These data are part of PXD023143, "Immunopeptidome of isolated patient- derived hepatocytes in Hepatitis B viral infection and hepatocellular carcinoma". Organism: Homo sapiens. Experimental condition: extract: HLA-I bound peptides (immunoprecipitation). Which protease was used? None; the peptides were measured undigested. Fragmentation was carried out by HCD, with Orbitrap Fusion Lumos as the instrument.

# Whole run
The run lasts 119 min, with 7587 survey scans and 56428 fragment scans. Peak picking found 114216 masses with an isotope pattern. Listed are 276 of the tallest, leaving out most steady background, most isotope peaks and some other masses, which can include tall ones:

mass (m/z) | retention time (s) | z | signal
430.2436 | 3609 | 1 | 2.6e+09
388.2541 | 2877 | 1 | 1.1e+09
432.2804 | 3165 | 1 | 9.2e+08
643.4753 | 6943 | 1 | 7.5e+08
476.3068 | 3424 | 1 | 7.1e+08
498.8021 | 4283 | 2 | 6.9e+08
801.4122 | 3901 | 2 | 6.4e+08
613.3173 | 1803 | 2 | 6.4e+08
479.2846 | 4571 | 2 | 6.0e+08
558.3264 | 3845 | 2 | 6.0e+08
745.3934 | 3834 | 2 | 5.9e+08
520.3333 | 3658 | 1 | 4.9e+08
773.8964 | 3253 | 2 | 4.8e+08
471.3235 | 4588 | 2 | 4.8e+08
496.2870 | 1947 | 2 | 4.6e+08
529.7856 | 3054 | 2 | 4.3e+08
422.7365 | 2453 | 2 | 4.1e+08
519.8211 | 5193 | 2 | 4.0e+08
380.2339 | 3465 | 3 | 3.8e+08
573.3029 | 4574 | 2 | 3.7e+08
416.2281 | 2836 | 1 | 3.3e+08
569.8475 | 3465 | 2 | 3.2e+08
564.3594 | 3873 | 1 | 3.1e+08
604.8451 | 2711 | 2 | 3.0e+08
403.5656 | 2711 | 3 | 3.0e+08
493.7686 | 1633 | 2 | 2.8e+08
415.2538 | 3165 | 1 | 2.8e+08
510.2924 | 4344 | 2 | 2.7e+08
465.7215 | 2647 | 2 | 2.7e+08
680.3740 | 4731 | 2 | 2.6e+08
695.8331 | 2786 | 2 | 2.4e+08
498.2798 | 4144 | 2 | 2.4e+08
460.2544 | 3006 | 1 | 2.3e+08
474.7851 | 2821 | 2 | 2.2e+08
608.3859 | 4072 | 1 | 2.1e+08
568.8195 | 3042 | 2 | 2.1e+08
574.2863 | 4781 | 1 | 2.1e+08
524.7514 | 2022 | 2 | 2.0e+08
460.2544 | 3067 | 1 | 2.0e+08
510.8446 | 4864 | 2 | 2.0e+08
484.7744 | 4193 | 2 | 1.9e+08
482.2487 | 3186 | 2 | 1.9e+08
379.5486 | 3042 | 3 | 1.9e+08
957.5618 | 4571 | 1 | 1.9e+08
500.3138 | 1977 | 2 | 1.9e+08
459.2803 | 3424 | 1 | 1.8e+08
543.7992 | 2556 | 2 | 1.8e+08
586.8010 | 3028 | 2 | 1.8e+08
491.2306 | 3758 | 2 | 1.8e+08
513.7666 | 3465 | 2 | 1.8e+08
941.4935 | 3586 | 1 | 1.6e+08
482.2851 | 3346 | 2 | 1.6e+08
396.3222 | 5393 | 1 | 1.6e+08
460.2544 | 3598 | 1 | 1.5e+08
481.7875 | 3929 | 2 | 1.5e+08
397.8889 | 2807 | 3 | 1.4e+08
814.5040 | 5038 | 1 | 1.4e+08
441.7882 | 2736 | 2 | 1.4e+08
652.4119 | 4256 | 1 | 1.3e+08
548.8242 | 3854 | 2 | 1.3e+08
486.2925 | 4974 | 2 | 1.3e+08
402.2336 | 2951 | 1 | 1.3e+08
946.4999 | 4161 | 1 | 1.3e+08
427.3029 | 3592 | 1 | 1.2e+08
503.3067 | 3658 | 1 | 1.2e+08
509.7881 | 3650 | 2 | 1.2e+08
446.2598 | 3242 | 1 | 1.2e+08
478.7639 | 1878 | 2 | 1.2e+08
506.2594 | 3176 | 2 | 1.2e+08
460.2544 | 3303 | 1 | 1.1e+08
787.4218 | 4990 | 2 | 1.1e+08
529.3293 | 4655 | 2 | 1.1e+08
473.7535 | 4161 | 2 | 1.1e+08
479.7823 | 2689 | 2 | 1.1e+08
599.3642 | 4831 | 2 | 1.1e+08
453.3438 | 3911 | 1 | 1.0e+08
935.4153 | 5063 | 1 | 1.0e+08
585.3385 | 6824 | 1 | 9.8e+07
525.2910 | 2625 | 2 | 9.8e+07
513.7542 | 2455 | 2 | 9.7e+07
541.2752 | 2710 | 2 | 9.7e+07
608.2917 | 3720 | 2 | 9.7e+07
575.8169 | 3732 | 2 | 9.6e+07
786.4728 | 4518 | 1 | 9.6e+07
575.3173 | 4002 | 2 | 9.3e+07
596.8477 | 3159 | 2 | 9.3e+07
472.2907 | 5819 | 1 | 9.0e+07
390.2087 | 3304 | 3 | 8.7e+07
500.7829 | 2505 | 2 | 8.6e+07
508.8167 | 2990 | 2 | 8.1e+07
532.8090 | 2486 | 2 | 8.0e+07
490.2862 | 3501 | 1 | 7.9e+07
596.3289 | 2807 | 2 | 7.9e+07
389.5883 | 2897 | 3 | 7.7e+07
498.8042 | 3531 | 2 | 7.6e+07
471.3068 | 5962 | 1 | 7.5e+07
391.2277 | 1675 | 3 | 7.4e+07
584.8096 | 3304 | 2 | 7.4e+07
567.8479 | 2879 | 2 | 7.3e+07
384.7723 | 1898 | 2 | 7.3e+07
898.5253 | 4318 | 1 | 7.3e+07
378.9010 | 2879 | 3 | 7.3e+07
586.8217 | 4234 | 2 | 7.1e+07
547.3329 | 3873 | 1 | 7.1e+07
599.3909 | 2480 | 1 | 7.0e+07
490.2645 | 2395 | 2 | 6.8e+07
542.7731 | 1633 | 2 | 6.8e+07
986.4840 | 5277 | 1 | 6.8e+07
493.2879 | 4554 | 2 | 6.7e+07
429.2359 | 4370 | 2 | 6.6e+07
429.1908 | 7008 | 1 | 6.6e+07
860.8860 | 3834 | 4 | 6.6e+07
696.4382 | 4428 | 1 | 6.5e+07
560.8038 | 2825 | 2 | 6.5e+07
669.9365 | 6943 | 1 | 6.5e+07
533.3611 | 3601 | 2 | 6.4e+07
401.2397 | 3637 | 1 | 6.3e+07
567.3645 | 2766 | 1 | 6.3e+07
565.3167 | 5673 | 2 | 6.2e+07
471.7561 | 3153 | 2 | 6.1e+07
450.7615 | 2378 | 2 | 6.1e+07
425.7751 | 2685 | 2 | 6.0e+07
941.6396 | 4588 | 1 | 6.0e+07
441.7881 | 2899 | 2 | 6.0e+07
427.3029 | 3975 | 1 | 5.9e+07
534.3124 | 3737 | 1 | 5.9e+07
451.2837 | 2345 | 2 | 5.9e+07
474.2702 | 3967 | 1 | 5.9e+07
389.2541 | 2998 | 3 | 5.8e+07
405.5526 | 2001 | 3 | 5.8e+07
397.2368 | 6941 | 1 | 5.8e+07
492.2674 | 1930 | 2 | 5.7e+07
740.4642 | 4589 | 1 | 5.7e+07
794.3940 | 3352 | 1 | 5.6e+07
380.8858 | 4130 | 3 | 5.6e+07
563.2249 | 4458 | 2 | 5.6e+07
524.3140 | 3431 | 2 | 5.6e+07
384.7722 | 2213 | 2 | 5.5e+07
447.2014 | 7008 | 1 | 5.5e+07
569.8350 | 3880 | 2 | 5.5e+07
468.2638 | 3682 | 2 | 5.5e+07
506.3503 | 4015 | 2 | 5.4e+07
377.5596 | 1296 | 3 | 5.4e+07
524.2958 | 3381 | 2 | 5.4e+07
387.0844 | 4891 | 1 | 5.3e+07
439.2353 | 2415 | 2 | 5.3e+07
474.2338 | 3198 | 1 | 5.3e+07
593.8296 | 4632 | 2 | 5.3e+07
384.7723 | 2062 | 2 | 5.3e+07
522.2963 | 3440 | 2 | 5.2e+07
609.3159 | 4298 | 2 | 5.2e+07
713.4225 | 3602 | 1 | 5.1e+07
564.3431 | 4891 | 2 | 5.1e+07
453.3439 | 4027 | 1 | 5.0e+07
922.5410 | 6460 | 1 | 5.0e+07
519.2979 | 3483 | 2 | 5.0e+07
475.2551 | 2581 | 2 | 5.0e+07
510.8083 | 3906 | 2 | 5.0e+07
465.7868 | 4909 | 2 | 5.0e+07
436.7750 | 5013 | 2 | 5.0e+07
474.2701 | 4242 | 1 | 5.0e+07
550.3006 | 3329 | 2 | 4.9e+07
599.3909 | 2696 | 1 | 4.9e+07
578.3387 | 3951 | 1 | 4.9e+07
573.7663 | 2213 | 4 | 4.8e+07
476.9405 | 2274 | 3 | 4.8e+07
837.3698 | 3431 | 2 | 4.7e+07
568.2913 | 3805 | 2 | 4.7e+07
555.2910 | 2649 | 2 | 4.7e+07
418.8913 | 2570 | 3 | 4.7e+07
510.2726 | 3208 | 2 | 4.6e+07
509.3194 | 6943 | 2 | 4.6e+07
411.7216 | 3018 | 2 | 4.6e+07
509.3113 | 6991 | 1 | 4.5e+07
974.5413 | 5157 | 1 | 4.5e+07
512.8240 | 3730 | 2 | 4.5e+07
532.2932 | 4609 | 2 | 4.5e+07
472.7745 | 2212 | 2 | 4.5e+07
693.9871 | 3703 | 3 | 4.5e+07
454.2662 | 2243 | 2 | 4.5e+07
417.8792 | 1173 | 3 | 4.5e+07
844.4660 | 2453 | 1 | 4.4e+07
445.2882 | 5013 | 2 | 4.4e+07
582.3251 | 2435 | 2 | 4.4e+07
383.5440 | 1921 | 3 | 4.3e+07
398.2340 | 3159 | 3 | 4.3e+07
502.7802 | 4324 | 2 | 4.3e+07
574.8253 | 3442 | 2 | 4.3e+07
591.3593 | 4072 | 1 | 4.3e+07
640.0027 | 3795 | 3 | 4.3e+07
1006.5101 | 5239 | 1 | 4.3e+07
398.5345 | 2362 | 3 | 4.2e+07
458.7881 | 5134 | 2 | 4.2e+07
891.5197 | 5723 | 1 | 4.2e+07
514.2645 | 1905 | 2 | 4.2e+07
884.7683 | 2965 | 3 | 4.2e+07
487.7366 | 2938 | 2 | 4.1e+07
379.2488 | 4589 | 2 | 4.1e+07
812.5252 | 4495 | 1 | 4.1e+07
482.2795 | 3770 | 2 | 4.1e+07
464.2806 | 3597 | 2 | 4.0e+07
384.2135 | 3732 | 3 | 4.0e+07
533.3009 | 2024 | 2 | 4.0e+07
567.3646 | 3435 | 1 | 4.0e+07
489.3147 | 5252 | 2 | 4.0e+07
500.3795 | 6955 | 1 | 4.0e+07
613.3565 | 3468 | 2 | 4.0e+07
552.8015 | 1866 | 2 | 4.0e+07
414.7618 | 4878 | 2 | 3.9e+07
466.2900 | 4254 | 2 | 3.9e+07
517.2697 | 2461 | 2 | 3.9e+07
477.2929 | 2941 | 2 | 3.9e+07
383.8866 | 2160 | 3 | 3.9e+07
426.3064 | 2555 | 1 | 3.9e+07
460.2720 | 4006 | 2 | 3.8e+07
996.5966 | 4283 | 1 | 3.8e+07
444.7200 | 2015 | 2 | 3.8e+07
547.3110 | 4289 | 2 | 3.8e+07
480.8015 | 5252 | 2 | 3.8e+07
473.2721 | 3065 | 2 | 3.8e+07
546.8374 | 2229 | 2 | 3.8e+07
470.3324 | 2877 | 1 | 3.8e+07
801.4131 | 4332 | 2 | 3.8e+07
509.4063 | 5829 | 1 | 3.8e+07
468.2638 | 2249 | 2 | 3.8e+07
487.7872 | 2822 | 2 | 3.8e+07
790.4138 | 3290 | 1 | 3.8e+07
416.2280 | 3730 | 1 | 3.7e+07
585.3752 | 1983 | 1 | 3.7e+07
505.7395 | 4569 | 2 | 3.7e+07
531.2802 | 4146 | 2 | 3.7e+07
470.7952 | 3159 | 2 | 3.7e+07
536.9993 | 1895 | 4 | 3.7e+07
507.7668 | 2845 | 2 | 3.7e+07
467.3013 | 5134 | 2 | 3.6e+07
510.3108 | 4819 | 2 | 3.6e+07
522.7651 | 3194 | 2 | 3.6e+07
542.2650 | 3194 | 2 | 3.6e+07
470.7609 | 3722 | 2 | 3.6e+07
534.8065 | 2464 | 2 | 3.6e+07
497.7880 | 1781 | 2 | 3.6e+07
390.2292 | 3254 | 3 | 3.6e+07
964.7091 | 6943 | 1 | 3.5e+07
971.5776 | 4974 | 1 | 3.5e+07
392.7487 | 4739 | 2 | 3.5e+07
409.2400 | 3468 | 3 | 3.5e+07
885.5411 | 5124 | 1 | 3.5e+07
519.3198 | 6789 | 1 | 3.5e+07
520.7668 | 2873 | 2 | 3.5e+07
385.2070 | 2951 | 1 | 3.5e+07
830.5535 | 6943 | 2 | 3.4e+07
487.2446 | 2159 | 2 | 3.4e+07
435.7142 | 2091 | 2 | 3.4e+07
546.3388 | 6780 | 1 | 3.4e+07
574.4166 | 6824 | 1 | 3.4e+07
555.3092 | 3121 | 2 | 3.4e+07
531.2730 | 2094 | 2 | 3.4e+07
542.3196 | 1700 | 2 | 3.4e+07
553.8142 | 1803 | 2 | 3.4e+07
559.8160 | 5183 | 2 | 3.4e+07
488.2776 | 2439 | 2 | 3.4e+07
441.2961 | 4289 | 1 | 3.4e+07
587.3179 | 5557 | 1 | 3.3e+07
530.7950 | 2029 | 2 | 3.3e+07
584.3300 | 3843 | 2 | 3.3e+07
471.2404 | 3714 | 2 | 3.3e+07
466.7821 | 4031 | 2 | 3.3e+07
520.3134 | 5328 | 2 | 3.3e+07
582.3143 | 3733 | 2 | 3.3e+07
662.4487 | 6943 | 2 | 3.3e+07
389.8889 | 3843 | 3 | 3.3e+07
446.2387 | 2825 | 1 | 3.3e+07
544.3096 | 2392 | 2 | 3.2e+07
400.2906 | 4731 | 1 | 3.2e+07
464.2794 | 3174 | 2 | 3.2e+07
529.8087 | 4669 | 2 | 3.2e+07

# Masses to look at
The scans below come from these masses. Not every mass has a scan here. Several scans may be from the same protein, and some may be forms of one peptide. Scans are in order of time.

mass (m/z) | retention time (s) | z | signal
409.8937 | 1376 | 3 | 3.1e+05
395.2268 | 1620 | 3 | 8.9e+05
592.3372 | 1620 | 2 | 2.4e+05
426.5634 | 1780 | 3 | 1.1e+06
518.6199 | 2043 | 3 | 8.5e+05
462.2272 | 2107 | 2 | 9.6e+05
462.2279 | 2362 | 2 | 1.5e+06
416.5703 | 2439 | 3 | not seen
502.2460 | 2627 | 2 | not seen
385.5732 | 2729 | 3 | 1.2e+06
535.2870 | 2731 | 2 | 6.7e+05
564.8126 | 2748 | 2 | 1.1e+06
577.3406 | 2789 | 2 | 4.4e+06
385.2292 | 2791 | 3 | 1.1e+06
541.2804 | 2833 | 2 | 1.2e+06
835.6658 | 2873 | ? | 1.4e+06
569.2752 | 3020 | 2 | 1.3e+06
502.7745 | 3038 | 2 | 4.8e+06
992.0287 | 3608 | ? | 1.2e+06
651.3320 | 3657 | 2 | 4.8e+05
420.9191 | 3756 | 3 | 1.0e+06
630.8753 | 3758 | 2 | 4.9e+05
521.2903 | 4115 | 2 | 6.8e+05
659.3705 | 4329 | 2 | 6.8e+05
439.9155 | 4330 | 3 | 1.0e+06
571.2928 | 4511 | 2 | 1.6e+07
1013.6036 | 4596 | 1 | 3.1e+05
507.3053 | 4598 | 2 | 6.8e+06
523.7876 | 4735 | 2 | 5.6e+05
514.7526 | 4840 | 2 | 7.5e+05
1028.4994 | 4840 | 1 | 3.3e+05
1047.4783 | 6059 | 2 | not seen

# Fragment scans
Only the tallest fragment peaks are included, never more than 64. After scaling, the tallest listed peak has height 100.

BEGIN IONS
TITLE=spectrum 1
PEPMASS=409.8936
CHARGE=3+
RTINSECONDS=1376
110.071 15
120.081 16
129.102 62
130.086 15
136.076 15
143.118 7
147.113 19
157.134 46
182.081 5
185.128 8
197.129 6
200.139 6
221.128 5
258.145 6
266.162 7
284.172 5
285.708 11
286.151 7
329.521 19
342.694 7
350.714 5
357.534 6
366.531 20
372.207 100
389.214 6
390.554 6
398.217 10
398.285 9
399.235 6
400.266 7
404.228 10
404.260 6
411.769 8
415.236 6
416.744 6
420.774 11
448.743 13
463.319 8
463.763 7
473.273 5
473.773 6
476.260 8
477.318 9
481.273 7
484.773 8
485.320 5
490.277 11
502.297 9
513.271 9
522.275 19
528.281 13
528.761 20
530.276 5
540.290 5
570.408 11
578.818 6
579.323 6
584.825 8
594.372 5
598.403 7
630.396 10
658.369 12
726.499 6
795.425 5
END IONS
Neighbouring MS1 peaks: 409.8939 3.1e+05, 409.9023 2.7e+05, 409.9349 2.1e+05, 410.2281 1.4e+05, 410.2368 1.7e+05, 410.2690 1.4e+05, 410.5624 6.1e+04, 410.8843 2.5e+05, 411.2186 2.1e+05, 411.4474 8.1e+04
Matched peaks: y1 +K at 147.113, y2 +H at 284.172, y4 +M(ox)V at 530.276, y5 +K at 658.369, y6 +H at 795.425, y6 2+ at 398.217, y7 2+ +T at 448.743, y8 2+ +F at 522.275, y9 2+ +L at 578.818, b2 +AL at 185.128, y1-H2O at 129.102, y1-NH3 at 130.086, y2-H2O at 266.162, y5-CH4SO at 594.372, y7-CH4SO 2+ at 416.744, y8-CH4SO 2+ at 490.277, y8-H2O 2+ at 513.271, b4-H2O at 415.236, a2 at 157.134, imm. H at 110.071, imm. F at 120.081, y9 2+ iso1 at 579.323
Interpretation: ALFTHKM(ox)VHK
Posterior probability: 0.99
Lower-ranked matches: none in contention
Protein: Zinc finger Y-chromosomal protein (ZFY, P08048) (or a close relative)
Likely co-fragmented peptide: RLKSIKNIQK, charge 3, m/z 409.93; its peaks: b3 at 398.285, b4 at 485.320, y4 at 502.297, b5 at 598.403, y5 at 630.396, b6 at 726.499

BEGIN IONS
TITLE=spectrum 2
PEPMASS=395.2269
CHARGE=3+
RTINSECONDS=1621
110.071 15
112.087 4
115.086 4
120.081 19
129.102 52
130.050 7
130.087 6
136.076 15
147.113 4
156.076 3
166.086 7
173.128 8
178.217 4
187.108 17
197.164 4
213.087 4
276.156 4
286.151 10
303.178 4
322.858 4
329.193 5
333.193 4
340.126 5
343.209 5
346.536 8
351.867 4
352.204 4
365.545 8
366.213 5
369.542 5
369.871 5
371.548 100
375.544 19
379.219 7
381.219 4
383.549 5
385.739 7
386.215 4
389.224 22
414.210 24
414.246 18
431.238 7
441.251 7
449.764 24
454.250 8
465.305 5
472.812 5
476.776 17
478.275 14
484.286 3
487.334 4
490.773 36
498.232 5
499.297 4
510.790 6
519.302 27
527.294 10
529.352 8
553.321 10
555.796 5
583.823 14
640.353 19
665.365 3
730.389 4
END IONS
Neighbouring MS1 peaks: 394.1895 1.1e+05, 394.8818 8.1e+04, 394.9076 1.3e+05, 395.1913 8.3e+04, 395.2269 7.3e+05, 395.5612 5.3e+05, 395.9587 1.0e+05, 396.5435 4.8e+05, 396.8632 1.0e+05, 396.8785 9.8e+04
Matched peaks: y2 +PA at 187.108, y3 +R at 343.209, y4 +A at 414.246, y6 2+ +SR at 329.193, y7 2+ +L at 385.739, y8 2+ +Q at 449.764, b1 +(ac)-S at 130.050, b2 +R at 286.151, b3 +Q at 414.210, b4 +L at 527.294, y5-NH3 at 553.321, y6-NH3 at 640.353, y8-NH3 2+ at 441.251, y9-NH3 2+ at 519.302, b8-NH3 2+ at 490.773, a3 at 386.215, a4 at 499.297, precursor-H2O 3+ at 389.224, imm. R-NH3 at 112.087
Interpretation: (ac)-SRQLSRARPA
Posterior probability: 0.99
Lower-ranked matches: none in contention
Protein: Aflatoxin B1 aldehyde reductase member 4 (AKR7L, Q8NHP1) (or a close relative)

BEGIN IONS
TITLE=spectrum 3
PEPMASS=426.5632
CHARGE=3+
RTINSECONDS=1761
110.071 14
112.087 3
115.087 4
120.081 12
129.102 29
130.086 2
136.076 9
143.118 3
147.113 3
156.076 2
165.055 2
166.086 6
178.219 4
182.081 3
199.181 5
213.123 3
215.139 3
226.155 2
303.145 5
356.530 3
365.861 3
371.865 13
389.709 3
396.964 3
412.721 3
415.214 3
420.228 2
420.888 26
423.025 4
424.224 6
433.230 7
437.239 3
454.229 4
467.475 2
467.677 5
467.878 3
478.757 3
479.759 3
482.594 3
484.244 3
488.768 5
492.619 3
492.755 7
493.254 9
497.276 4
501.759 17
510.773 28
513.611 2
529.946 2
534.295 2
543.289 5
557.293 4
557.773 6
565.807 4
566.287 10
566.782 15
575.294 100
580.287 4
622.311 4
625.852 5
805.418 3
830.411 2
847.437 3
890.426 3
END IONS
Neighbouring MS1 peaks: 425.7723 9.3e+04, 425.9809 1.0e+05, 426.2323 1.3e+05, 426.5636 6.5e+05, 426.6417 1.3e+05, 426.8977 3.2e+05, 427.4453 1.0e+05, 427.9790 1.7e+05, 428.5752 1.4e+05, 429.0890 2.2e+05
Matched peaks: y1 +F at 166.086, y2 +H at 303.145, y4 +YR at 622.311, y5 2+ +R at 389.709, y6 2+ +E at 454.229, y7 2+ +L at 510.773, y8 2+ +E at 575.294, y6-NH3 at 890.426, y8-H2O 2+ at 566.287, y8-NH3 2+ at 566.782, b7-NH3 2+ at 479.759, precursor-NH3 3+ at 420.888, imm. H at 110.071, imm. R-NH3 at 112.087, imm. F at 120.081, imm. Y at 136.076
Interpretation: KELERYRHF
Posterior probability: 0.99
Lower-ranked matches: none in contention
Protein: Filamin A-interacting protein 1-like (FILIP1L, Q4L180)

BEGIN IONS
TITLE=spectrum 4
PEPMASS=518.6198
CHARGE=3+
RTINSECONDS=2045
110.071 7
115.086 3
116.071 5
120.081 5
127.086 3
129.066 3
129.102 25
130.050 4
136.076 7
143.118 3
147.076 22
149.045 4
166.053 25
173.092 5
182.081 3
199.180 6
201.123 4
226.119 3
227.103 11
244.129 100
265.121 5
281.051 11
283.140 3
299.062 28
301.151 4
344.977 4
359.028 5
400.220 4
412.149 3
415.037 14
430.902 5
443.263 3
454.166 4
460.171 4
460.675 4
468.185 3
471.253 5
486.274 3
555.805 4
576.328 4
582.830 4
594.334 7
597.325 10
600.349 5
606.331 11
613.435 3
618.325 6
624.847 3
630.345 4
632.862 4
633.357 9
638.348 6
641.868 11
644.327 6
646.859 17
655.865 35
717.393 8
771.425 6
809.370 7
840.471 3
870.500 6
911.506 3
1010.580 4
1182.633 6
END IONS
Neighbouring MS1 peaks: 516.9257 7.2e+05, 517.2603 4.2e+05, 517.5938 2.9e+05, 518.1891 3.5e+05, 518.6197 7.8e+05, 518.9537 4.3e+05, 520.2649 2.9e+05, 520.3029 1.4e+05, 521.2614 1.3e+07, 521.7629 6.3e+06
Matched peaks: y1 +Q at 147.076, y2 +P at 244.129, b3 +KGD at 301.151, b4 +V at 400.220, b5 +A at 471.253, b6 +F at 618.325, b7 +V at 717.393, b10 2+ +KHQ at 555.805, b11 2+ +T at 606.331, b12 2+ +V at 655.865, y1-H2O at 129.066, y1-NH3 at 130.050, y2-H2O at 226.119, y2-NH3 at 227.103, b3-H2O at 283.140, b11-H2O 2+ at 597.325, b12-H2O 2+ at 646.859, a5 at 443.263, TV internal at 201.123, imm. H at 110.071, imm. F at 120.081
Interpretation: KGDVAFVKHQTVPQ
Posterior probability: 0.99
Lower-ranked matches: none in contention
Protein: Serotransferrin (TF, P02787)

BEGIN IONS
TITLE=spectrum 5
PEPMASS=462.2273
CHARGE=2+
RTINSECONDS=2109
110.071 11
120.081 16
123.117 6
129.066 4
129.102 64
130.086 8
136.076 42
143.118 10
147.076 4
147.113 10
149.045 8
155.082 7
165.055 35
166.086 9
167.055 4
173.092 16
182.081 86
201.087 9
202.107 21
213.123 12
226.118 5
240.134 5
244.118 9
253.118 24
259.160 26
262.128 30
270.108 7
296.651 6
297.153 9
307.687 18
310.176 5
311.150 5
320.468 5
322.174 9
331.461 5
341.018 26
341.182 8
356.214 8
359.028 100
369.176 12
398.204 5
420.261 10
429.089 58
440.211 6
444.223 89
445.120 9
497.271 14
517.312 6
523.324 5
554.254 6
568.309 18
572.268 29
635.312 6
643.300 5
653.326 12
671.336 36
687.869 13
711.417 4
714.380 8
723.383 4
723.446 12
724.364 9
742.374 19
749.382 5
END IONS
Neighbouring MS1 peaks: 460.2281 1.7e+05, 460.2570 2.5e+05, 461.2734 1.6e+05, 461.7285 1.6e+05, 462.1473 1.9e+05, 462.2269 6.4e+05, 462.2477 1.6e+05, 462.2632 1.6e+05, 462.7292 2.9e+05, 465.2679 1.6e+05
Matched peaks: y1 +Y at 182.081, y2 +A at 253.118, y7 at 749.382, b6 at 572.268, b7 +V at 671.336, b8 +A at 742.374, b5-NH3 at 440.211, b6-H2O at 554.254, b7-H2O at 653.326, b8-H2O at 724.364, a2 at 147.076, a8 at 714.380, GPD internal at 270.108, GPDV internal at 369.176, KGPD internal at 398.204, imm. Y at 136.076
Interpretation: SSKGPDVAY
Posterior probability: 0.99
Lower-ranked matches: none in contention
Protein: Collagen alpha-1(V) chain (COL5A1, P20908)

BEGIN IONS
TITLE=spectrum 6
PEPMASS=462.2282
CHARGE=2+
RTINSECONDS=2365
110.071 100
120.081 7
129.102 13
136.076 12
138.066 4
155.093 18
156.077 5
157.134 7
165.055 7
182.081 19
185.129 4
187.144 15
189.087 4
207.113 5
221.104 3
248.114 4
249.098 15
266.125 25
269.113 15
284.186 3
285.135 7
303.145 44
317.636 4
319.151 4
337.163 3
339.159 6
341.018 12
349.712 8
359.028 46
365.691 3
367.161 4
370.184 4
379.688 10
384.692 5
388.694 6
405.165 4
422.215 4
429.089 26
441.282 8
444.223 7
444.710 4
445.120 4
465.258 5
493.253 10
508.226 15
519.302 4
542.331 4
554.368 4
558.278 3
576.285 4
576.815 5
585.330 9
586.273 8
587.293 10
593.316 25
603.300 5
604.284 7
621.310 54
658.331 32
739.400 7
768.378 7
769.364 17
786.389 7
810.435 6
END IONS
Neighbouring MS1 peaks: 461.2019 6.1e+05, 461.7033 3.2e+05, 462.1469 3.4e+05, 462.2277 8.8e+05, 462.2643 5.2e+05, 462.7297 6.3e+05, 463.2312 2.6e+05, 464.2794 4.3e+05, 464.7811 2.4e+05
Matched peaks: y2 +HF at 303.145, y6 at 587.293, y7 +A at 658.331, y8 +Q at 786.389, b2 +HQ at 266.125, b3 +A at 337.163, b6 +GGG at 508.226, b7 +I at 621.310, b8 2+ +H at 379.688, y2-H2O at 285.135, y8-NH3 at 769.364, b2-H2O at 248.114, b2-NH3 at 249.098, b3-H2O at 319.151, b7-H2O at 603.300, b7-NH3 at 604.284, a7 at 593.316, imm. H at 110.071, imm. F at 120.081
Interpretation: HQAGGGIHF
Posterior probability: 0.99
Lower-ranked matches: none in contention
Protein: Probable imidazolonepropionase (AMDHD1, Q96NU7)

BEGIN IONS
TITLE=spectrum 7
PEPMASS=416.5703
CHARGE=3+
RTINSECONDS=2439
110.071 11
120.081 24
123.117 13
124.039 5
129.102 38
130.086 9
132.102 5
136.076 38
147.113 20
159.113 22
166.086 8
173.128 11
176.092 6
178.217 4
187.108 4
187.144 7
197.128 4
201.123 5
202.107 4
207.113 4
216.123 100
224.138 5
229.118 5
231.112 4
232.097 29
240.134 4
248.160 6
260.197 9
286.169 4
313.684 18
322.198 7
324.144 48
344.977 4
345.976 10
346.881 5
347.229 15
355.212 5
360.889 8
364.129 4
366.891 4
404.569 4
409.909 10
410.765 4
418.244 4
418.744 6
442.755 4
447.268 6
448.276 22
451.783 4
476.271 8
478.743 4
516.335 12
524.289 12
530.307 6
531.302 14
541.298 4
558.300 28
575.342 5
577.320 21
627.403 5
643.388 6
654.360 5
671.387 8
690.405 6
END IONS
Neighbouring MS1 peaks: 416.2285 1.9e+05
Matched peaks: y1 +K at 147.113, y2 +L at 260.197, y3 +S at 347.229, y4 +T at 448.276, y5 +E at 577.320, y6 +L at 690.405, y9 2+ +RSQ at 531.302, b2 +SV at 187.108, b5 +RSQ at 558.300, b6 +L at 671.387, y1-H2O at 129.102, y1-NH3 at 130.086, b4-NH3 2+ at 207.113, b6-NH3 at 654.360, a2 at 159.113, a5 at 530.307, a6 at 643.388
Interpretation: SVRSQLETSLK
Posterior probability: 0.99
Lower-ranked matches: none in contention
Protein: Aflatoxin B1 aldehyde reductase member 4 (AKR7L, Q8NHP1) (or a close relative)

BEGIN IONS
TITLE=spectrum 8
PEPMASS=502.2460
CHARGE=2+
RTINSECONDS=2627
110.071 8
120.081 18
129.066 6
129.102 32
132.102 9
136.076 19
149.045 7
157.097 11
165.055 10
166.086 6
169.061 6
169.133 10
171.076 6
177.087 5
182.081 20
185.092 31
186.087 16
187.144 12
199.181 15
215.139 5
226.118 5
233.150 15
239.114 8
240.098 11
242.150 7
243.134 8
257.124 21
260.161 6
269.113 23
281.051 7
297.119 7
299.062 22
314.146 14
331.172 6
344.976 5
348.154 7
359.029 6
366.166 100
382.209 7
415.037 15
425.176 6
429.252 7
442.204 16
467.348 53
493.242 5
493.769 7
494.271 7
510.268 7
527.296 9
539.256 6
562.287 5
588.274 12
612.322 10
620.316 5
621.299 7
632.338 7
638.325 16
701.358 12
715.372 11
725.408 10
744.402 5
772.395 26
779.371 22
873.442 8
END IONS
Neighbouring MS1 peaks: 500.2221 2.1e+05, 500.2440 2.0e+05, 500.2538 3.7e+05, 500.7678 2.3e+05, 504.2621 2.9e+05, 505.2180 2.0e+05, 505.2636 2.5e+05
Matched peaks: y1 +Y at 182.081, y2 +S at 269.113, y3 +P at 366.166, y5 +PV at 562.287, b2 +GQ at 186.087, b3 +Q at 314.146, b4 +Q at 442.204, b5 +P at 539.256, b6 +V at 638.325, y3-H2O at 348.154, b2-NH3 at 169.061, b3-NH3 at 297.119, b4-NH3 at 425.176, b6-H2O at 620.316, b6-NH3 at 621.299, precursor-H2O 2+ at 493.242, imm. Y at 136.076
Interpretation: GQQQPVPSY
Posterior probability: 0.99
Lower-ranked matches: none in contention
Protein: Annexin A11 (ANXA11, P50995)

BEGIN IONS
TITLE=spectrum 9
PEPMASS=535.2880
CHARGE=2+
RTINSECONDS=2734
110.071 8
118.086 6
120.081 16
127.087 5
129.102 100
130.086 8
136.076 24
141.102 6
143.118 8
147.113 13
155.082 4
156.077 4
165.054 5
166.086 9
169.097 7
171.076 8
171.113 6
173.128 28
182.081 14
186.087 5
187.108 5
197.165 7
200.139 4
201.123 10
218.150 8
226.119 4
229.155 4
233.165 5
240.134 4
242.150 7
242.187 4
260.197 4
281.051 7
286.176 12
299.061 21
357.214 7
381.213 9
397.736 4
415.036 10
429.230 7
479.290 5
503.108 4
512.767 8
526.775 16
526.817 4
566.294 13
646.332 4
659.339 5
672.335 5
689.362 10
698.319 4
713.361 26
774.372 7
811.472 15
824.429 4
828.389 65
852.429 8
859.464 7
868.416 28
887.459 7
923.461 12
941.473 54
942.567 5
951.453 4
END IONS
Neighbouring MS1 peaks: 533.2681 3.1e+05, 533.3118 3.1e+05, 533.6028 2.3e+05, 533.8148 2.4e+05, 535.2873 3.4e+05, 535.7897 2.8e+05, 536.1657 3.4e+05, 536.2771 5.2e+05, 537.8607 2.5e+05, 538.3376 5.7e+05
Matched peaks: y1 +K at 147.113, y2 +A at 218.150, y3 +Y at 381.213, y5 +GQ at 566.294, y6 +F at 713.361, y7 +D at 828.389, y8 +L at 941.473, b2 +KL at 242.187, b3 +D at 357.214, b6 +FGQ at 689.362, b7 +Y at 852.429, b8 +A at 923.461, y1-H2O at 129.102, y1-NH3 at 130.086, y2-H2O at 200.139, y2-NH3 at 201.123, b6-NH3 at 672.335, a7 at 824.429, precursor-NH3 2+ at 526.775, GQ internal at 186.087, imm. F at 120.081, imm. Y at 136.076
Interpretation: KLDFGQYAK
Posterior probability: 0.99
Lower-ranked matches: none in contention
Protein: 7-alpha-hydroxycholest-4-en-3-one 12-alpha-hydroxylase (CYP8B1, Q9UNU6)

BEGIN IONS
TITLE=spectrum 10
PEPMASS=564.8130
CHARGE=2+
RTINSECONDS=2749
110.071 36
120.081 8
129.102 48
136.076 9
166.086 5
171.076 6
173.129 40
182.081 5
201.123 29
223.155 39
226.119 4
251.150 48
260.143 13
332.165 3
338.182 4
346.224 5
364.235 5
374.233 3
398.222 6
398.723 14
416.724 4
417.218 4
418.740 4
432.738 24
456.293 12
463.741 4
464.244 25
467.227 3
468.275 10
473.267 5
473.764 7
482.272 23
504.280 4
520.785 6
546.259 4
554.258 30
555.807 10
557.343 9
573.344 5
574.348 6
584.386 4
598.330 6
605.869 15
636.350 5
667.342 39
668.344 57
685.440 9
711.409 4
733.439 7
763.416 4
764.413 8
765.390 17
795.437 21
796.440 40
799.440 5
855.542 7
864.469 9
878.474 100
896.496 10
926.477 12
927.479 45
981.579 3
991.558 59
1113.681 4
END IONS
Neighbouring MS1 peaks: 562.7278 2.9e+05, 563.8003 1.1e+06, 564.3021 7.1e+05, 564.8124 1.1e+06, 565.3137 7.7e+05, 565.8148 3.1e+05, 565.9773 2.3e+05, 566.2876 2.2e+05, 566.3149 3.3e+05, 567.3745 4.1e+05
Matched peaks: y1 +F at 166.086, y5 at 636.350, y6 +E at 765.390, y7 +I at 878.474, y8 +L at 991.558, b2 +HL at 251.150, b3 +I at 364.235, b7 at 864.469, b7 2+ at 432.738, b8 2+ +V at 482.272, b3-H2O at 346.224, b8-H2O 2+ at 473.267, a2 at 223.155, precursor-H2O 2+ at 555.807, imm. H at 110.071, imm. F at 120.081
Interpretation: HLIERSQVF
Posterior probability: 0.99
Lower-ranked matches: none in contention
Protein: Adenosine deaminase 2 (ADA2, Q9NZK5)

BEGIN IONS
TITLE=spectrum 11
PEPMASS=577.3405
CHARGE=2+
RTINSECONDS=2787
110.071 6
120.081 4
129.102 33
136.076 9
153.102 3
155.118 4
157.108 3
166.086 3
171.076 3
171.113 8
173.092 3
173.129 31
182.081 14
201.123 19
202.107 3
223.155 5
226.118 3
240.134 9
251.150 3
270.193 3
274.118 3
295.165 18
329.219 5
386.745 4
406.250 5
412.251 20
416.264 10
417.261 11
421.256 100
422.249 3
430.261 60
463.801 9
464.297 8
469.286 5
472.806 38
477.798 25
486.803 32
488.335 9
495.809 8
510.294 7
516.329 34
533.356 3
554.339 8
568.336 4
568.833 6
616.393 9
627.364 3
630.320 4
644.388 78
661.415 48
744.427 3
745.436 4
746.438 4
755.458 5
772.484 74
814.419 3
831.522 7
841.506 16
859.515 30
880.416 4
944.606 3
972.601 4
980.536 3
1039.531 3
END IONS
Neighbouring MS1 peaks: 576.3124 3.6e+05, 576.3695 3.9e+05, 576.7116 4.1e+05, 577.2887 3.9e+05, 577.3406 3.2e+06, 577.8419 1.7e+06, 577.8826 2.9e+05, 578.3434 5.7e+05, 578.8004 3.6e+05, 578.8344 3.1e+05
Matched peaks: y1 +Y at 182.081, y2 +I at 295.165, y4 +KS at 510.294, b2 +RI at 270.193, b3 +F at 417.261, b4 +V at 516.329, b5 +Q at 644.388, b6 +K at 772.484, b6 2+ at 386.745, b7 +S at 859.515, b7 2+ at 430.261, b8 +I at 972.601, b8 2+ at 486.803, b5-NH3 at 627.364, b6-NH3 at 755.458, b7-H2O at 841.506, b7-H2O 2+ at 421.256, b8-H2O 2+ at 477.798, a4 at 488.335, a5 at 616.393, a7 at 831.522, a8 at 944.606, precursor-H2O 2+ at 568.336, precursor-NH3 2+ at 568.833, SI-CO internal at 173.129, SI internal at 201.123, KSI internal at 329.219, imm. F at 120.081, imm. Y at 136.076
Interpretation: RIFVQKSIY
Posterior probability: 0.99
Lower-ranked matches: none in contention
Protein: 2-aminomuconic semialdehyde dehydrogenase (ALDH8A1, Q9H2A2)

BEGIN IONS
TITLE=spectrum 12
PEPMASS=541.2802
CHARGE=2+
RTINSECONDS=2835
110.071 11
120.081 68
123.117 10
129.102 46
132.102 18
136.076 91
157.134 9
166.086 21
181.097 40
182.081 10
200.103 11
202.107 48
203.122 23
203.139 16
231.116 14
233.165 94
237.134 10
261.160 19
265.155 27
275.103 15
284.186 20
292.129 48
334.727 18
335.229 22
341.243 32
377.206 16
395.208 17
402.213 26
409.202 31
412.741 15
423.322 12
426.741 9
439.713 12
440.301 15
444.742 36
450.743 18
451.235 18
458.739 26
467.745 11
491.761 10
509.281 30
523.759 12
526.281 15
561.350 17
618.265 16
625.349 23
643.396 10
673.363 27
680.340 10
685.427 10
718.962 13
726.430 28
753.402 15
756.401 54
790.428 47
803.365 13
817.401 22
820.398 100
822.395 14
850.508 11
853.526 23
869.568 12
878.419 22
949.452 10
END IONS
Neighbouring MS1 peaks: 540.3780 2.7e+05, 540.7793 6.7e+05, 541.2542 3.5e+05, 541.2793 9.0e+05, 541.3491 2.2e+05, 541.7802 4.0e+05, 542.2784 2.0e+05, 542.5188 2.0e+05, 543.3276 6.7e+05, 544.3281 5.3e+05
Matched peaks: y1 +F at 166.086, y2 +V at 265.155, y3 +H at 402.213, y5 +KI at 643.396, y6 +M(ox) at 790.428, b2 +YQ at 292.129, b5 +M(ox)KI at 680.340, b6 +H at 817.401, b6 2+ at 409.202, b7 2+ +V at 458.739, y6-CH4SO at 726.430, y7-NH3 2+ at 451.235, b2-NH3 at 275.103, b6-CH4SO at 753.402, precursor-CH4SO 2+ at 509.281, M(ox)KIH internal at 526.281, imm. H at 110.071, imm. F at 120.081, imm. Y at 136.076
Interpretation: YQM(ox)KIHVF
Posterior probability: 0.99
Lower-ranked matches: none in contention
Protein: Endothelial lipase (LIPG, Q9Y5X9)
Likely co-fragmented peptide: FIM(ox)DRAQAL, charge 2, m/z 540.78; its peaks: y1 at 132.102, y2 at 203.139, b2 at 261.160, y6 at 673.363, y7 at 820.398, b7 at 878.419, b8 at 949.452

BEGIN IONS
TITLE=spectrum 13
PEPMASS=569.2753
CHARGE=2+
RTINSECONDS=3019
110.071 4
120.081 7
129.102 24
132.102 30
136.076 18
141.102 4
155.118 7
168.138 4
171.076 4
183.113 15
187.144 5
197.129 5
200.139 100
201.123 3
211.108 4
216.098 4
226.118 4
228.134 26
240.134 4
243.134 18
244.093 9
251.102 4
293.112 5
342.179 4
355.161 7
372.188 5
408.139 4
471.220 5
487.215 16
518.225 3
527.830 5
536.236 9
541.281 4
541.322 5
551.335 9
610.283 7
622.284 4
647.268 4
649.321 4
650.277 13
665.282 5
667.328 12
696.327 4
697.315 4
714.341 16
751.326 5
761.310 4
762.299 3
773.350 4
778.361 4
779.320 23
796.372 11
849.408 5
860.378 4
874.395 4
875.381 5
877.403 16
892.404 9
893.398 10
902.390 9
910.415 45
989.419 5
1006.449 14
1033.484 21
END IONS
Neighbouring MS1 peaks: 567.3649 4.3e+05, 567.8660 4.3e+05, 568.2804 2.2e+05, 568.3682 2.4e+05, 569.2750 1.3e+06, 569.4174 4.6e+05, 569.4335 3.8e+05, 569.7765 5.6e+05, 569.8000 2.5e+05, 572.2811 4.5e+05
Matched peaks: y1 +L at 132.102, y5 at 667.328, y6 +E at 796.372, y7 +N at 910.415, b2 +NL at 228.134, b3 +N at 342.179, b4 +E at 471.220, b6 +KD at 714.341, b7 +Y at 877.403, b8 +E at 1006.449, y2-H2O at 243.134, y5-H2O at 649.321, y6-H2O at 778.361, y7-H2O at 892.404, b2-NH3 at 211.108, b6-H2O at 696.327, b6-NH3 at 697.315, b7-NH3 at 860.378, b8-NH3 at 989.419, a2 at 200.139, a7 at 849.408, NE-CO internal at 216.098, NE internal at 244.093, YE internal at 293.112, NEK internal at 372.188, DYE internal at 408.139, NEKD internal at 487.215, EKDY internal at 536.236, imm. Y at 136.076
Interpretation: NLNEKDYEL
Posterior probability: 0.99
Lower-ranked matches: none in contention
Protein: Serotransferrin (TF, P02787)

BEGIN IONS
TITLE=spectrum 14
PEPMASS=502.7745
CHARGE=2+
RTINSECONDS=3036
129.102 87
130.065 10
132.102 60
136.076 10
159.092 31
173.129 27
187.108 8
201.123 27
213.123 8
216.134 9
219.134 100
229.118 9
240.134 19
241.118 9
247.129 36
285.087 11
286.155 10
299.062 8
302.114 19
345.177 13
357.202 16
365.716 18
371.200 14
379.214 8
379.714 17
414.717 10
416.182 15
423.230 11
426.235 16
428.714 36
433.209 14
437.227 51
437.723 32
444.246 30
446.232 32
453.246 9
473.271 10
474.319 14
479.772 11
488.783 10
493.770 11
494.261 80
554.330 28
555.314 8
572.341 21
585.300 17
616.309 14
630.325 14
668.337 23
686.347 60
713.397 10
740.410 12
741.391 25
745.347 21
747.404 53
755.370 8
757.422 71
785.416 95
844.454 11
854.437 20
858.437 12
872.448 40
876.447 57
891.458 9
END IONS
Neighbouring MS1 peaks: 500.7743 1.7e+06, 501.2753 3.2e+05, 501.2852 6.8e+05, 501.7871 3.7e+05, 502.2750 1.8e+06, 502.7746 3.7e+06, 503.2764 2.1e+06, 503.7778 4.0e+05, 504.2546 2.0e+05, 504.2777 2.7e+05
Matched peaks: y1 +L at 132.102, y2 +D at 247.129, y3 +W at 433.209, y6 +SKV at 747.404, y7 +E at 876.447, b3 +KES at 345.177, b4 +K at 473.271, b5 +V at 572.341, b6 2+ +W at 379.714, b7 2+ +D at 437.227, y2-H2O at 229.118, y7-H2O at 858.437, b2-H2O at 240.134, b2-NH3 at 241.118, b5-H2O at 554.330, b5-NH3 at 555.314, b6-H2O at 740.410, b6-NH3 at 741.391, b6-NH3 2+ at 371.200, b7-NH3 2+ at 428.714, precursor-H2O 2+ at 493.770, precursor-NH3 2+ at 494.261, ESKV internal at 444.246, imm. W at 159.092
Interpretation: KESKVWDL
Posterior probability: 0.99
Lower-ranked matches: none in contention
Protein: T-cell immunoglobulin and mucin domain-containing protein 4 (TIMD4, Q96H15)

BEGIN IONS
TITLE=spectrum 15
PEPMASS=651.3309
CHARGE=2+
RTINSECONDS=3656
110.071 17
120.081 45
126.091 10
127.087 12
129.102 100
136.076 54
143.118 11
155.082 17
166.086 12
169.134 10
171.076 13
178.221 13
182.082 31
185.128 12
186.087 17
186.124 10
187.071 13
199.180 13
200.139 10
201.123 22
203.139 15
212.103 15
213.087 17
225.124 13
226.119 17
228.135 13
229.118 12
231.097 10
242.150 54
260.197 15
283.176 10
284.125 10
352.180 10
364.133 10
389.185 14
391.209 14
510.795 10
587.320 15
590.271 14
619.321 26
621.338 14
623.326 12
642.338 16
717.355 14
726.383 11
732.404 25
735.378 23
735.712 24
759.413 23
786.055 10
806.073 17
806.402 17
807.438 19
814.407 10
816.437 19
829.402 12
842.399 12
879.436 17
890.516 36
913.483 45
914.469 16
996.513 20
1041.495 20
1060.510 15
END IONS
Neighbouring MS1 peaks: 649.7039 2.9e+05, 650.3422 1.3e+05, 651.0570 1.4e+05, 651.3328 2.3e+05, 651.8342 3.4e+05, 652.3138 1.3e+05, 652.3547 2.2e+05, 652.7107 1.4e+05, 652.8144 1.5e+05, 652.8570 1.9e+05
Matched peaks: y1 +Y at 182.082, y6 at 717.355, y7 +V at 816.437, y8 +P at 913.483, y9 +M(ox) at 1060.510, b2 +IQ at 242.150, b3 +M(ox) at 389.185, b6 +PVG at 642.338, y9-CH4SO at 996.513, b2-NH3 at 225.124, PVGH internal at 391.209, PVGHID internal at 619.321, imm. H at 110.071, imm. Y at 136.076
Interpretation: IQM(ox)PVGHIDIY
Posterior probability: 0.95
Lower-ranked matches: none in contention
Protein: Endothelial lipase (LIPG, Q9Y5X9)

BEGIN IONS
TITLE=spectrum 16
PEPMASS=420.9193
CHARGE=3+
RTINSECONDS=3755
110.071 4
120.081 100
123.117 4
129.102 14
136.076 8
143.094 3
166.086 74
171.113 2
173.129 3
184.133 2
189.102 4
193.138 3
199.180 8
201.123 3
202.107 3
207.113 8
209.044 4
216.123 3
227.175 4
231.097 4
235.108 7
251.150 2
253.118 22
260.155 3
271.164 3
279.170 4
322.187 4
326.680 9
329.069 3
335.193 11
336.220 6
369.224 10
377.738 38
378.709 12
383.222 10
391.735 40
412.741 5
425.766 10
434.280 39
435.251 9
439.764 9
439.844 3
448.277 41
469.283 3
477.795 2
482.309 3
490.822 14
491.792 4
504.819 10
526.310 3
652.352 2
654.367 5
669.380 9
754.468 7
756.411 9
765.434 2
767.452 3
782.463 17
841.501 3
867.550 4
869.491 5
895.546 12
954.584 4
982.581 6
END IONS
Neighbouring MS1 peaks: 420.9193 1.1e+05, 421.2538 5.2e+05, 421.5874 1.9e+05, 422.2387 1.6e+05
Matched peaks: y1 +F at 166.086, y2 +S at 253.118, b4 2+ at 271.164, b5 +Q at 669.380, b5 2+ at 335.193, b6 +I at 782.463, b6 2+ at 391.735, b7 +L at 895.546, b7 2+ at 448.277, b8 2+ +L at 504.819, y2-H2O at 235.108, b2-H2O 2+ at 120.081, b5-NH3 at 652.352, b5-NH3 2+ at 326.680, b6-NH3 at 765.434, b6-NH3 2+ at 383.222, b7-NH3 2+ at 439.764, a6 at 754.468, a7 at 867.550, LS-CO internal at 173.129, IL-CO internal at 199.180, LS internal at 201.123, IL internal at 227.175, RQQI internal at 526.310
Interpretation: KQRQQILLSF
Posterior probability: 0.99
Lower-ranked matches: none in contention
Protein: Annexin A11 (ANXA11, P50995)

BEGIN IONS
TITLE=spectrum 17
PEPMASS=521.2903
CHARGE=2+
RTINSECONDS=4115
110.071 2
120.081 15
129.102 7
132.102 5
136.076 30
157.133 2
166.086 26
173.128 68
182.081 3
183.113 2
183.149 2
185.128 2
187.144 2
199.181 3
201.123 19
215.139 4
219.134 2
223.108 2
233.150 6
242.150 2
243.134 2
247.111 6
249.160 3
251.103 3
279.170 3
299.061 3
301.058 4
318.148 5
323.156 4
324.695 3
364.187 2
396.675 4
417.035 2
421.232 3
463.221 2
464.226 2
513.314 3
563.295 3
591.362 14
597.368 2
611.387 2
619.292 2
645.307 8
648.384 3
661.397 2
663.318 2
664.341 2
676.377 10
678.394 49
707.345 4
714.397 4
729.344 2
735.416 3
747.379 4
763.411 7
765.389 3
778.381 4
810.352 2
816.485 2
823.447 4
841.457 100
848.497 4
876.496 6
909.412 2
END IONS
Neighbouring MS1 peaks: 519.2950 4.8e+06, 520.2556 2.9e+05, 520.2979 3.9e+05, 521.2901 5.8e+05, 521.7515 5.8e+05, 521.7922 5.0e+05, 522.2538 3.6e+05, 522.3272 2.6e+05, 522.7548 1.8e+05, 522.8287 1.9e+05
Matched peaks: y1 +F at 166.086, y2 +I at 279.170, y5 +GRV at 591.362, y6 +S at 678.394, y7 +Y at 841.457, y7 2+ at 421.232, b2 +SL at 201.123, b3 +Y at 364.187, b6 +SGR at 664.341, b7 +V at 763.411, b8 +I at 876.496, y7-H2O at 823.447, b2-H2O at 183.113, a2 at 173.128, a7 at 735.416, a8 at 848.497, YS-CO internal at 223.108, YS internal at 251.103, YSGR internal at 464.226, imm. F at 120.081, imm. Y at 136.076
Interpretation: SLYSGRVIF
Posterior probability: 0.99
Lower-ranked matches: none in contention
Protein: Transient receptor potential cation channel subfamily M member 8 (TRPM8, Q7Z2W7)

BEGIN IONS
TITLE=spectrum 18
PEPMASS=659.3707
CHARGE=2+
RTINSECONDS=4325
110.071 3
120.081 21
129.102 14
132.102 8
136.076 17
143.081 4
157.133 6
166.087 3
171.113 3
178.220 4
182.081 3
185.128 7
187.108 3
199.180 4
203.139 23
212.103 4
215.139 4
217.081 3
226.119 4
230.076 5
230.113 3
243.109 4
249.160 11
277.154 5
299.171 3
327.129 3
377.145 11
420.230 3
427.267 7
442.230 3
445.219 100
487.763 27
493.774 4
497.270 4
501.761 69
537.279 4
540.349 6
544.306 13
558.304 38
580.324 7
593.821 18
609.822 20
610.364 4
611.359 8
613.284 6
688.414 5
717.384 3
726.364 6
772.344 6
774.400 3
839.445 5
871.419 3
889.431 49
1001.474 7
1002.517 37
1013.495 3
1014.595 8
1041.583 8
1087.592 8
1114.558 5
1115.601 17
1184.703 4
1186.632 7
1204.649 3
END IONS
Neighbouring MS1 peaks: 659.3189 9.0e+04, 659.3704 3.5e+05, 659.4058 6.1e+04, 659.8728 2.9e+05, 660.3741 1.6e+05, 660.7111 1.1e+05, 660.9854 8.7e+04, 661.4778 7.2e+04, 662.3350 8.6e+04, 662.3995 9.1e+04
Matched peaks: y1 +L at 132.102, y2 +A at 203.139, y9 at 1041.583, b2 +YL at 277.154, b4 +FR at 580.324, b5 +H at 717.384, b6 +G at 774.400, b7 +D at 889.431, b7 2+ at 445.219, b8 +I at 1002.517, b8 2+ at 501.761, b9 +L at 1115.601, b9 2+ at 558.304, b10 +A at 1186.632, b10 2+ at 593.821, y2-H2O at 185.128, b7-H2O at 871.419, a2 at 249.160, imm. H at 110.071, imm. F at 120.081, imm. Y at 136.076
Interpretation: YLFRHGDILAL
Posterior probability: 0.99
Lower-ranked matches: none in contention
Protein: 7-alpha-hydroxycholest-4-en-3-one 12-alpha-hydroxylase (CYP8B1, Q9UNU6)

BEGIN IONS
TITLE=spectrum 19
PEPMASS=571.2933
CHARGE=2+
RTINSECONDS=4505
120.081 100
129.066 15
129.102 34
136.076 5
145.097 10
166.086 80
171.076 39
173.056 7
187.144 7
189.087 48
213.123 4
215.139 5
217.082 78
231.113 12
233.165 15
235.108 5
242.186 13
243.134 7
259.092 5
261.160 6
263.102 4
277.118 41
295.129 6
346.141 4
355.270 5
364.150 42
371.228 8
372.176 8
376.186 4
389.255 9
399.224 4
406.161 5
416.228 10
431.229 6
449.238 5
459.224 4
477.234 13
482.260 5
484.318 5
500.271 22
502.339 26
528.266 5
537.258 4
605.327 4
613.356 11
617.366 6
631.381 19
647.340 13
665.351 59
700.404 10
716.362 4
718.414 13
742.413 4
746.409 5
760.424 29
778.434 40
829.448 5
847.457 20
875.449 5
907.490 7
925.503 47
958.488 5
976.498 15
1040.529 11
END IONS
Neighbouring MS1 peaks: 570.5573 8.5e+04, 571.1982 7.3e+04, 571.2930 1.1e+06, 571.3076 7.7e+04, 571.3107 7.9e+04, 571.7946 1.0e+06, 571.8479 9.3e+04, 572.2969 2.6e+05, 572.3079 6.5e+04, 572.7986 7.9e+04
Matched peaks: y1 +F at 166.086, y2 +E at 295.129, y4 +IE at 537.258, y5 +K at 665.351, y6 +I at 778.434, y7 +F at 925.503, y8 +D at 1040.529, b2 +TD at 217.082, b3 +F at 364.150, b4 +I at 477.234, b5 +K at 605.327, b6 +I at 718.414, b7 +E at 847.457, b8 +E at 976.498, y2-H2O at 277.118, y3-H2O at 406.161, y5-H2O at 647.340, y6-H2O at 760.424, y7-H2O at 907.490, b3-H2O at 346.141, b4-H2O at 459.224, b6-H2O at 700.404, b7-H2O at 829.448, b8-H2O at 958.488, a2 at 189.087, a4 at 449.238, IE-CO internal at 215.139, FI-CO internal at 233.165, DF-CO internal at 235.108, IK internal at 242.186, IE internal at 243.134, EE internal at 259.092, FI internal at 261.160, DF internal at 263.102, IKI internal at 355.270, KIE internal at 371.228, IEE internal at 372.176, DFI internal at 376.186, FIK internal at 389.255, KIEE internal at 500.271, FIKI internal at 502.339, imm. F at 120.081
Interpretation: TDFIKIEEF
Posterior probability: 0.99
Lower-ranked matches: none in contention
Protein: Chloride intracellular channel protein 2 (CLIC2, O15247)

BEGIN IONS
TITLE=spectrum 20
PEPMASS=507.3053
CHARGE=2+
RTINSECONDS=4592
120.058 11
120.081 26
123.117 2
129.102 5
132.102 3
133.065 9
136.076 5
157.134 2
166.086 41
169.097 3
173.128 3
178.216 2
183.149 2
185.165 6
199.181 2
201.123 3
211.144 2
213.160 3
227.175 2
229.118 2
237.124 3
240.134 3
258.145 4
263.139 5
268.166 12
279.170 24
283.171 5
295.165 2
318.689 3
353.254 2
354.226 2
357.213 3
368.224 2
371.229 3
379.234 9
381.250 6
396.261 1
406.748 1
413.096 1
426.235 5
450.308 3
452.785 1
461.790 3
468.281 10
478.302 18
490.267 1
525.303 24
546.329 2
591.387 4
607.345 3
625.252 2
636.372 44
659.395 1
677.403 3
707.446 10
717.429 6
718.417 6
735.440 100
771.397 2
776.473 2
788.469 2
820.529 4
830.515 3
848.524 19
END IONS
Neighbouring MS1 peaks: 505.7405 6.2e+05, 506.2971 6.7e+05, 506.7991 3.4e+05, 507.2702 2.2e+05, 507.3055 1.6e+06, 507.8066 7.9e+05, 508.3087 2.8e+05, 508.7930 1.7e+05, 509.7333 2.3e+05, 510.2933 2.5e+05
Matched peaks: y1 +F at 166.086, y2 +I at 279.170, y5 +PAV at 546.329, b2 +KE at 258.145, b4 +PL at 468.281, b5 2+ +P at 283.171, b6 +A at 636.372, b6 2+ at 318.689, b7 +V at 735.440, b7 2+ at 368.224, b8 +I at 848.524, b2-H2O at 240.134, b7-H2O at 717.429, b7-NH3 at 718.417, b8-H2O at 830.515, a7 at 707.446, a8 at 820.529, PA internal at 169.097, PL-CO internal at 183.149, VI-CO internal at 185.165, PL internal at 211.144, VI internal at 213.160, PAV internal at 268.166, PLPA internal at 379.234, LPAV internal at 381.250, PLPAV internal at 478.302, PLPAVI internal at 591.387, imm. F at 120.081
Interpretation: KEPLPAVIF
Posterior probability: 0.99
Lower-ranked matches: none in contention
Protein: PTB-containing, cubilin and LRP1-interacting protein (PID1, Q7Z2X4)

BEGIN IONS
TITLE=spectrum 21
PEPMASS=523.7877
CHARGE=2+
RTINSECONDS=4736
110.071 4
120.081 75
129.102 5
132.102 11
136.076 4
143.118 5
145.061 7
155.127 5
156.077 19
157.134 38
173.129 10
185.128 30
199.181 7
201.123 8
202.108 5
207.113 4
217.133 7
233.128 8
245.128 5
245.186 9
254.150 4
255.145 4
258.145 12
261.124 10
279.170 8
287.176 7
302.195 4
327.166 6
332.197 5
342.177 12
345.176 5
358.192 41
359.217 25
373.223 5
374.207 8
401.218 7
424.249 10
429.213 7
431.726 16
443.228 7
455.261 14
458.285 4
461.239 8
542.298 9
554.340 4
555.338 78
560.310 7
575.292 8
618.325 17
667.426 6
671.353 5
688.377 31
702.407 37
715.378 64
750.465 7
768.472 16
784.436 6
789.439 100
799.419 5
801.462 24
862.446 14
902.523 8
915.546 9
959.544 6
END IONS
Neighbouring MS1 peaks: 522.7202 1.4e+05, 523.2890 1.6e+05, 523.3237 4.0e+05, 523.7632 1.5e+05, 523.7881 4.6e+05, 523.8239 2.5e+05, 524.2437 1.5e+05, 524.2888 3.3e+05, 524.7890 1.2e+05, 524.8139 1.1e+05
Matched peaks: y1 +H at 156.077, y2 +V at 255.145, y3 +S at 342.177, y4 +L at 455.261, y5 +Y at 618.325, y6 +P at 715.378, y6 2+ at 358.192, y7 +F at 862.446, y7 2+ at 431.726, b2 +AL at 185.128, b3 +F at 332.197, a2 at 157.134, PYL internal at 374.207, PYLS internal at 461.239, PYLSV internal at 560.310, imm. H at 110.071, imm. F at 120.081, imm. Y at 136.076
Interpretation: ALFPYLSVH
Posterior probability: 0.99
Lower-ranked matches: none in contention
Protein: 7-alpha-hydroxycholest-4-en-3-one 12-alpha-hydroxylase (CYP8B1, Q9UNU6)

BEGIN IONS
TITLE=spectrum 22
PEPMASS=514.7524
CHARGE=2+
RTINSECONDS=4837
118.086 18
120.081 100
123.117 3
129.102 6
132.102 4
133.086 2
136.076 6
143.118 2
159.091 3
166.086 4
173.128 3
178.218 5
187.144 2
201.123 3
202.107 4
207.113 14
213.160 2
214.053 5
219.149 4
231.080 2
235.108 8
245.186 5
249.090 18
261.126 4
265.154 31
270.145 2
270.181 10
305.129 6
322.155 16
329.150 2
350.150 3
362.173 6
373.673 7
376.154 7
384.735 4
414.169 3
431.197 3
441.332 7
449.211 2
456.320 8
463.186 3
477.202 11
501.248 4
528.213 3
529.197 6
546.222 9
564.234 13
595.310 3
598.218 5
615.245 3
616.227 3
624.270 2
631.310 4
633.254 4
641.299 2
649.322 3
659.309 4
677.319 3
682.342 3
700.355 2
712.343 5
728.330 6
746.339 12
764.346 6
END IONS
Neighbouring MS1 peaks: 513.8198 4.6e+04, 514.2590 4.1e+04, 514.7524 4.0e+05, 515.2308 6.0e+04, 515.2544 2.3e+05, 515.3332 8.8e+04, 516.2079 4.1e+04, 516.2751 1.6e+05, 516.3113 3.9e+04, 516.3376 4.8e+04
Matched peaks: y1 +V at 118.086, y2 +F at 265.154, b2 +TM(ox) at 249.090, b3 +L at 362.173, b4 +D at 477.202, b5 +S at 564.234, b6 +L at 677.319, b7 +S at 764.346, y6-H2O at 649.322, b2-H2O at 231.080, b5-H2O at 546.222, b6-H2O at 659.309, b7-CH4SO at 700.355, b7-H2O at 746.339, SL-CO internal at 173.128, SL internal at 201.123, SF-CO internal at 207.113, SF internal at 235.108, M(ox)L internal at 261.126, M(ox)LD internal at 376.154, M(ox)LDS internal at 463.186, imm. F at 120.081
Interpretation: TM(ox)LDSLSFV
Posterior probability: 0.99
Lower-ranked matches: none in contention
Protein: 7-alpha-hydroxycholest-4-en-3-one 12-alpha-hydroxylase (CYP8B1, Q9UNU6)

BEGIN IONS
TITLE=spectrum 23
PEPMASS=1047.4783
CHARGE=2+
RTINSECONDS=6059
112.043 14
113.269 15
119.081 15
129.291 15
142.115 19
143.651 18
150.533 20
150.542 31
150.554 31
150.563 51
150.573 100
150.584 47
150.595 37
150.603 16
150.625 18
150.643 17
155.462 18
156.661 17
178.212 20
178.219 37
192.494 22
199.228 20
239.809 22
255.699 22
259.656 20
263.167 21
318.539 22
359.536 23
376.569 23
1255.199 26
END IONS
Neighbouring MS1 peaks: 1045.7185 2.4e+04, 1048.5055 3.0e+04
Matched peaks: -
Interpretation: no confident match

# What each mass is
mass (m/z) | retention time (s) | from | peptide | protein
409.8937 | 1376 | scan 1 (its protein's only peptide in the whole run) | ALFTHKM(ox)VHK | ZFY (or a close relative) (rests on one peptide)
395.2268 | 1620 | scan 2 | (ac)-SRQLSRARPA | AKR7L (or a close relative)
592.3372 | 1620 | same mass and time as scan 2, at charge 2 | (ac)-SRQLSRARPA | AKR7L (or a close relative)
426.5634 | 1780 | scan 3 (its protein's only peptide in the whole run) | KELERYRHF | FILIP1L (rests on one peptide)
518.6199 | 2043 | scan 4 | KGDVAFVKHQTVPQ | TF
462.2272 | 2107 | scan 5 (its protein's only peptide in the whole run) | SSKGPDVAY | COL5A1 (rests on one peptide)
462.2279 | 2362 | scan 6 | HQAGGGIHF | AMDHD1
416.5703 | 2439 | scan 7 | SVRSQLETSLK | AKR7L (or a close relative)
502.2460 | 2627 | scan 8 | GQQQPVPSY | ANXA11
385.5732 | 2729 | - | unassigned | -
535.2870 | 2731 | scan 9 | KLDFGQYAK | CYP8B1
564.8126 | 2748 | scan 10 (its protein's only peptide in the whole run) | HLIERSQVF | ADA2 (rests on one peptide)
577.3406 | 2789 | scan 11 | RIFVQKSIY | ALDH8A1
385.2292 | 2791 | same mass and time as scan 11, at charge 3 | RIFVQKSIY | ALDH8A1
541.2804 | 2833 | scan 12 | YQM(ox)KIHVF | LIPG
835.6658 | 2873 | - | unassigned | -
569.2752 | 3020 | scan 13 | NLNEKDYEL | TF
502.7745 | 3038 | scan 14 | KESKVWDL | TIMD4
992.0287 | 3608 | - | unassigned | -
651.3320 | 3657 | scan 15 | IQM(ox)PVGHIDIY | LIPG
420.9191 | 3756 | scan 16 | KQRQQILLSF | ANXA11
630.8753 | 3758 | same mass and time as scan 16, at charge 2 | KQRQQILLSF | ANXA11
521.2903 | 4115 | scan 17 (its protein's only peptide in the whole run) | SLYSGRVIF | TRPM8 (rests on one peptide)
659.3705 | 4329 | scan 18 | YLFRHGDILAL | CYP8B1
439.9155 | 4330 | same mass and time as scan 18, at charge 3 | YLFRHGDILAL | CYP8B1
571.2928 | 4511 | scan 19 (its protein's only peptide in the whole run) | TDFIKIEEF | CLIC2 (rests on one peptide)
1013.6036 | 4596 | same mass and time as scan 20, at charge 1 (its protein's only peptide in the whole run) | KEPLPAVIF | PID1 (rests on one peptide)
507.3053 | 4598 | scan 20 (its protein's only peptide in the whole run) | KEPLPAVIF | PID1 (rests on one peptide)
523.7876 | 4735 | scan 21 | ALFPYLSVH | CYP8B1
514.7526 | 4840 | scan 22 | TM(ox)LDSLSFV | CYP8B1
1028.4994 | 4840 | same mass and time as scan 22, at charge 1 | TM(ox)LDSLSFV | CYP8B1
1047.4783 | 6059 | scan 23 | unassigned | -

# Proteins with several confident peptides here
- Scans 2 and 7: 2 peptides of Aflatoxin B1 aldehyde reductase member 4 (AKR7L, Q8NHP1). These scans cover residues 2-11 and 90-100 of its 331 residues. Each could also come from a close relative.
- Scans 4 and 13: 2 peptides of Serotransferrin (TF, P02787). These scans cover residues 546-559 and 572-580 of its 698 residues.
- Scans 8 and 16: 2 peptides of Annexin A11 (ANXA11, P50995). These scans cover residues 162-170 and 233-242 of its 505 residues.
- Scans 9, 18, 21 and 22: 4 peptides of 7-alpha-hydroxycholest-4-en-3-one 12-alpha-hydroxylase (CYP8B1, Q9UNU6). These scans cover residues 96-104, 142-150 and 374-391 of its 501 residues.
- Scans 12 and 15: 2 peptides of Endothelial lipase (LIPG, Q9Y5X9). These scans cover residues 232-242 and 349-356 of its 500 residues.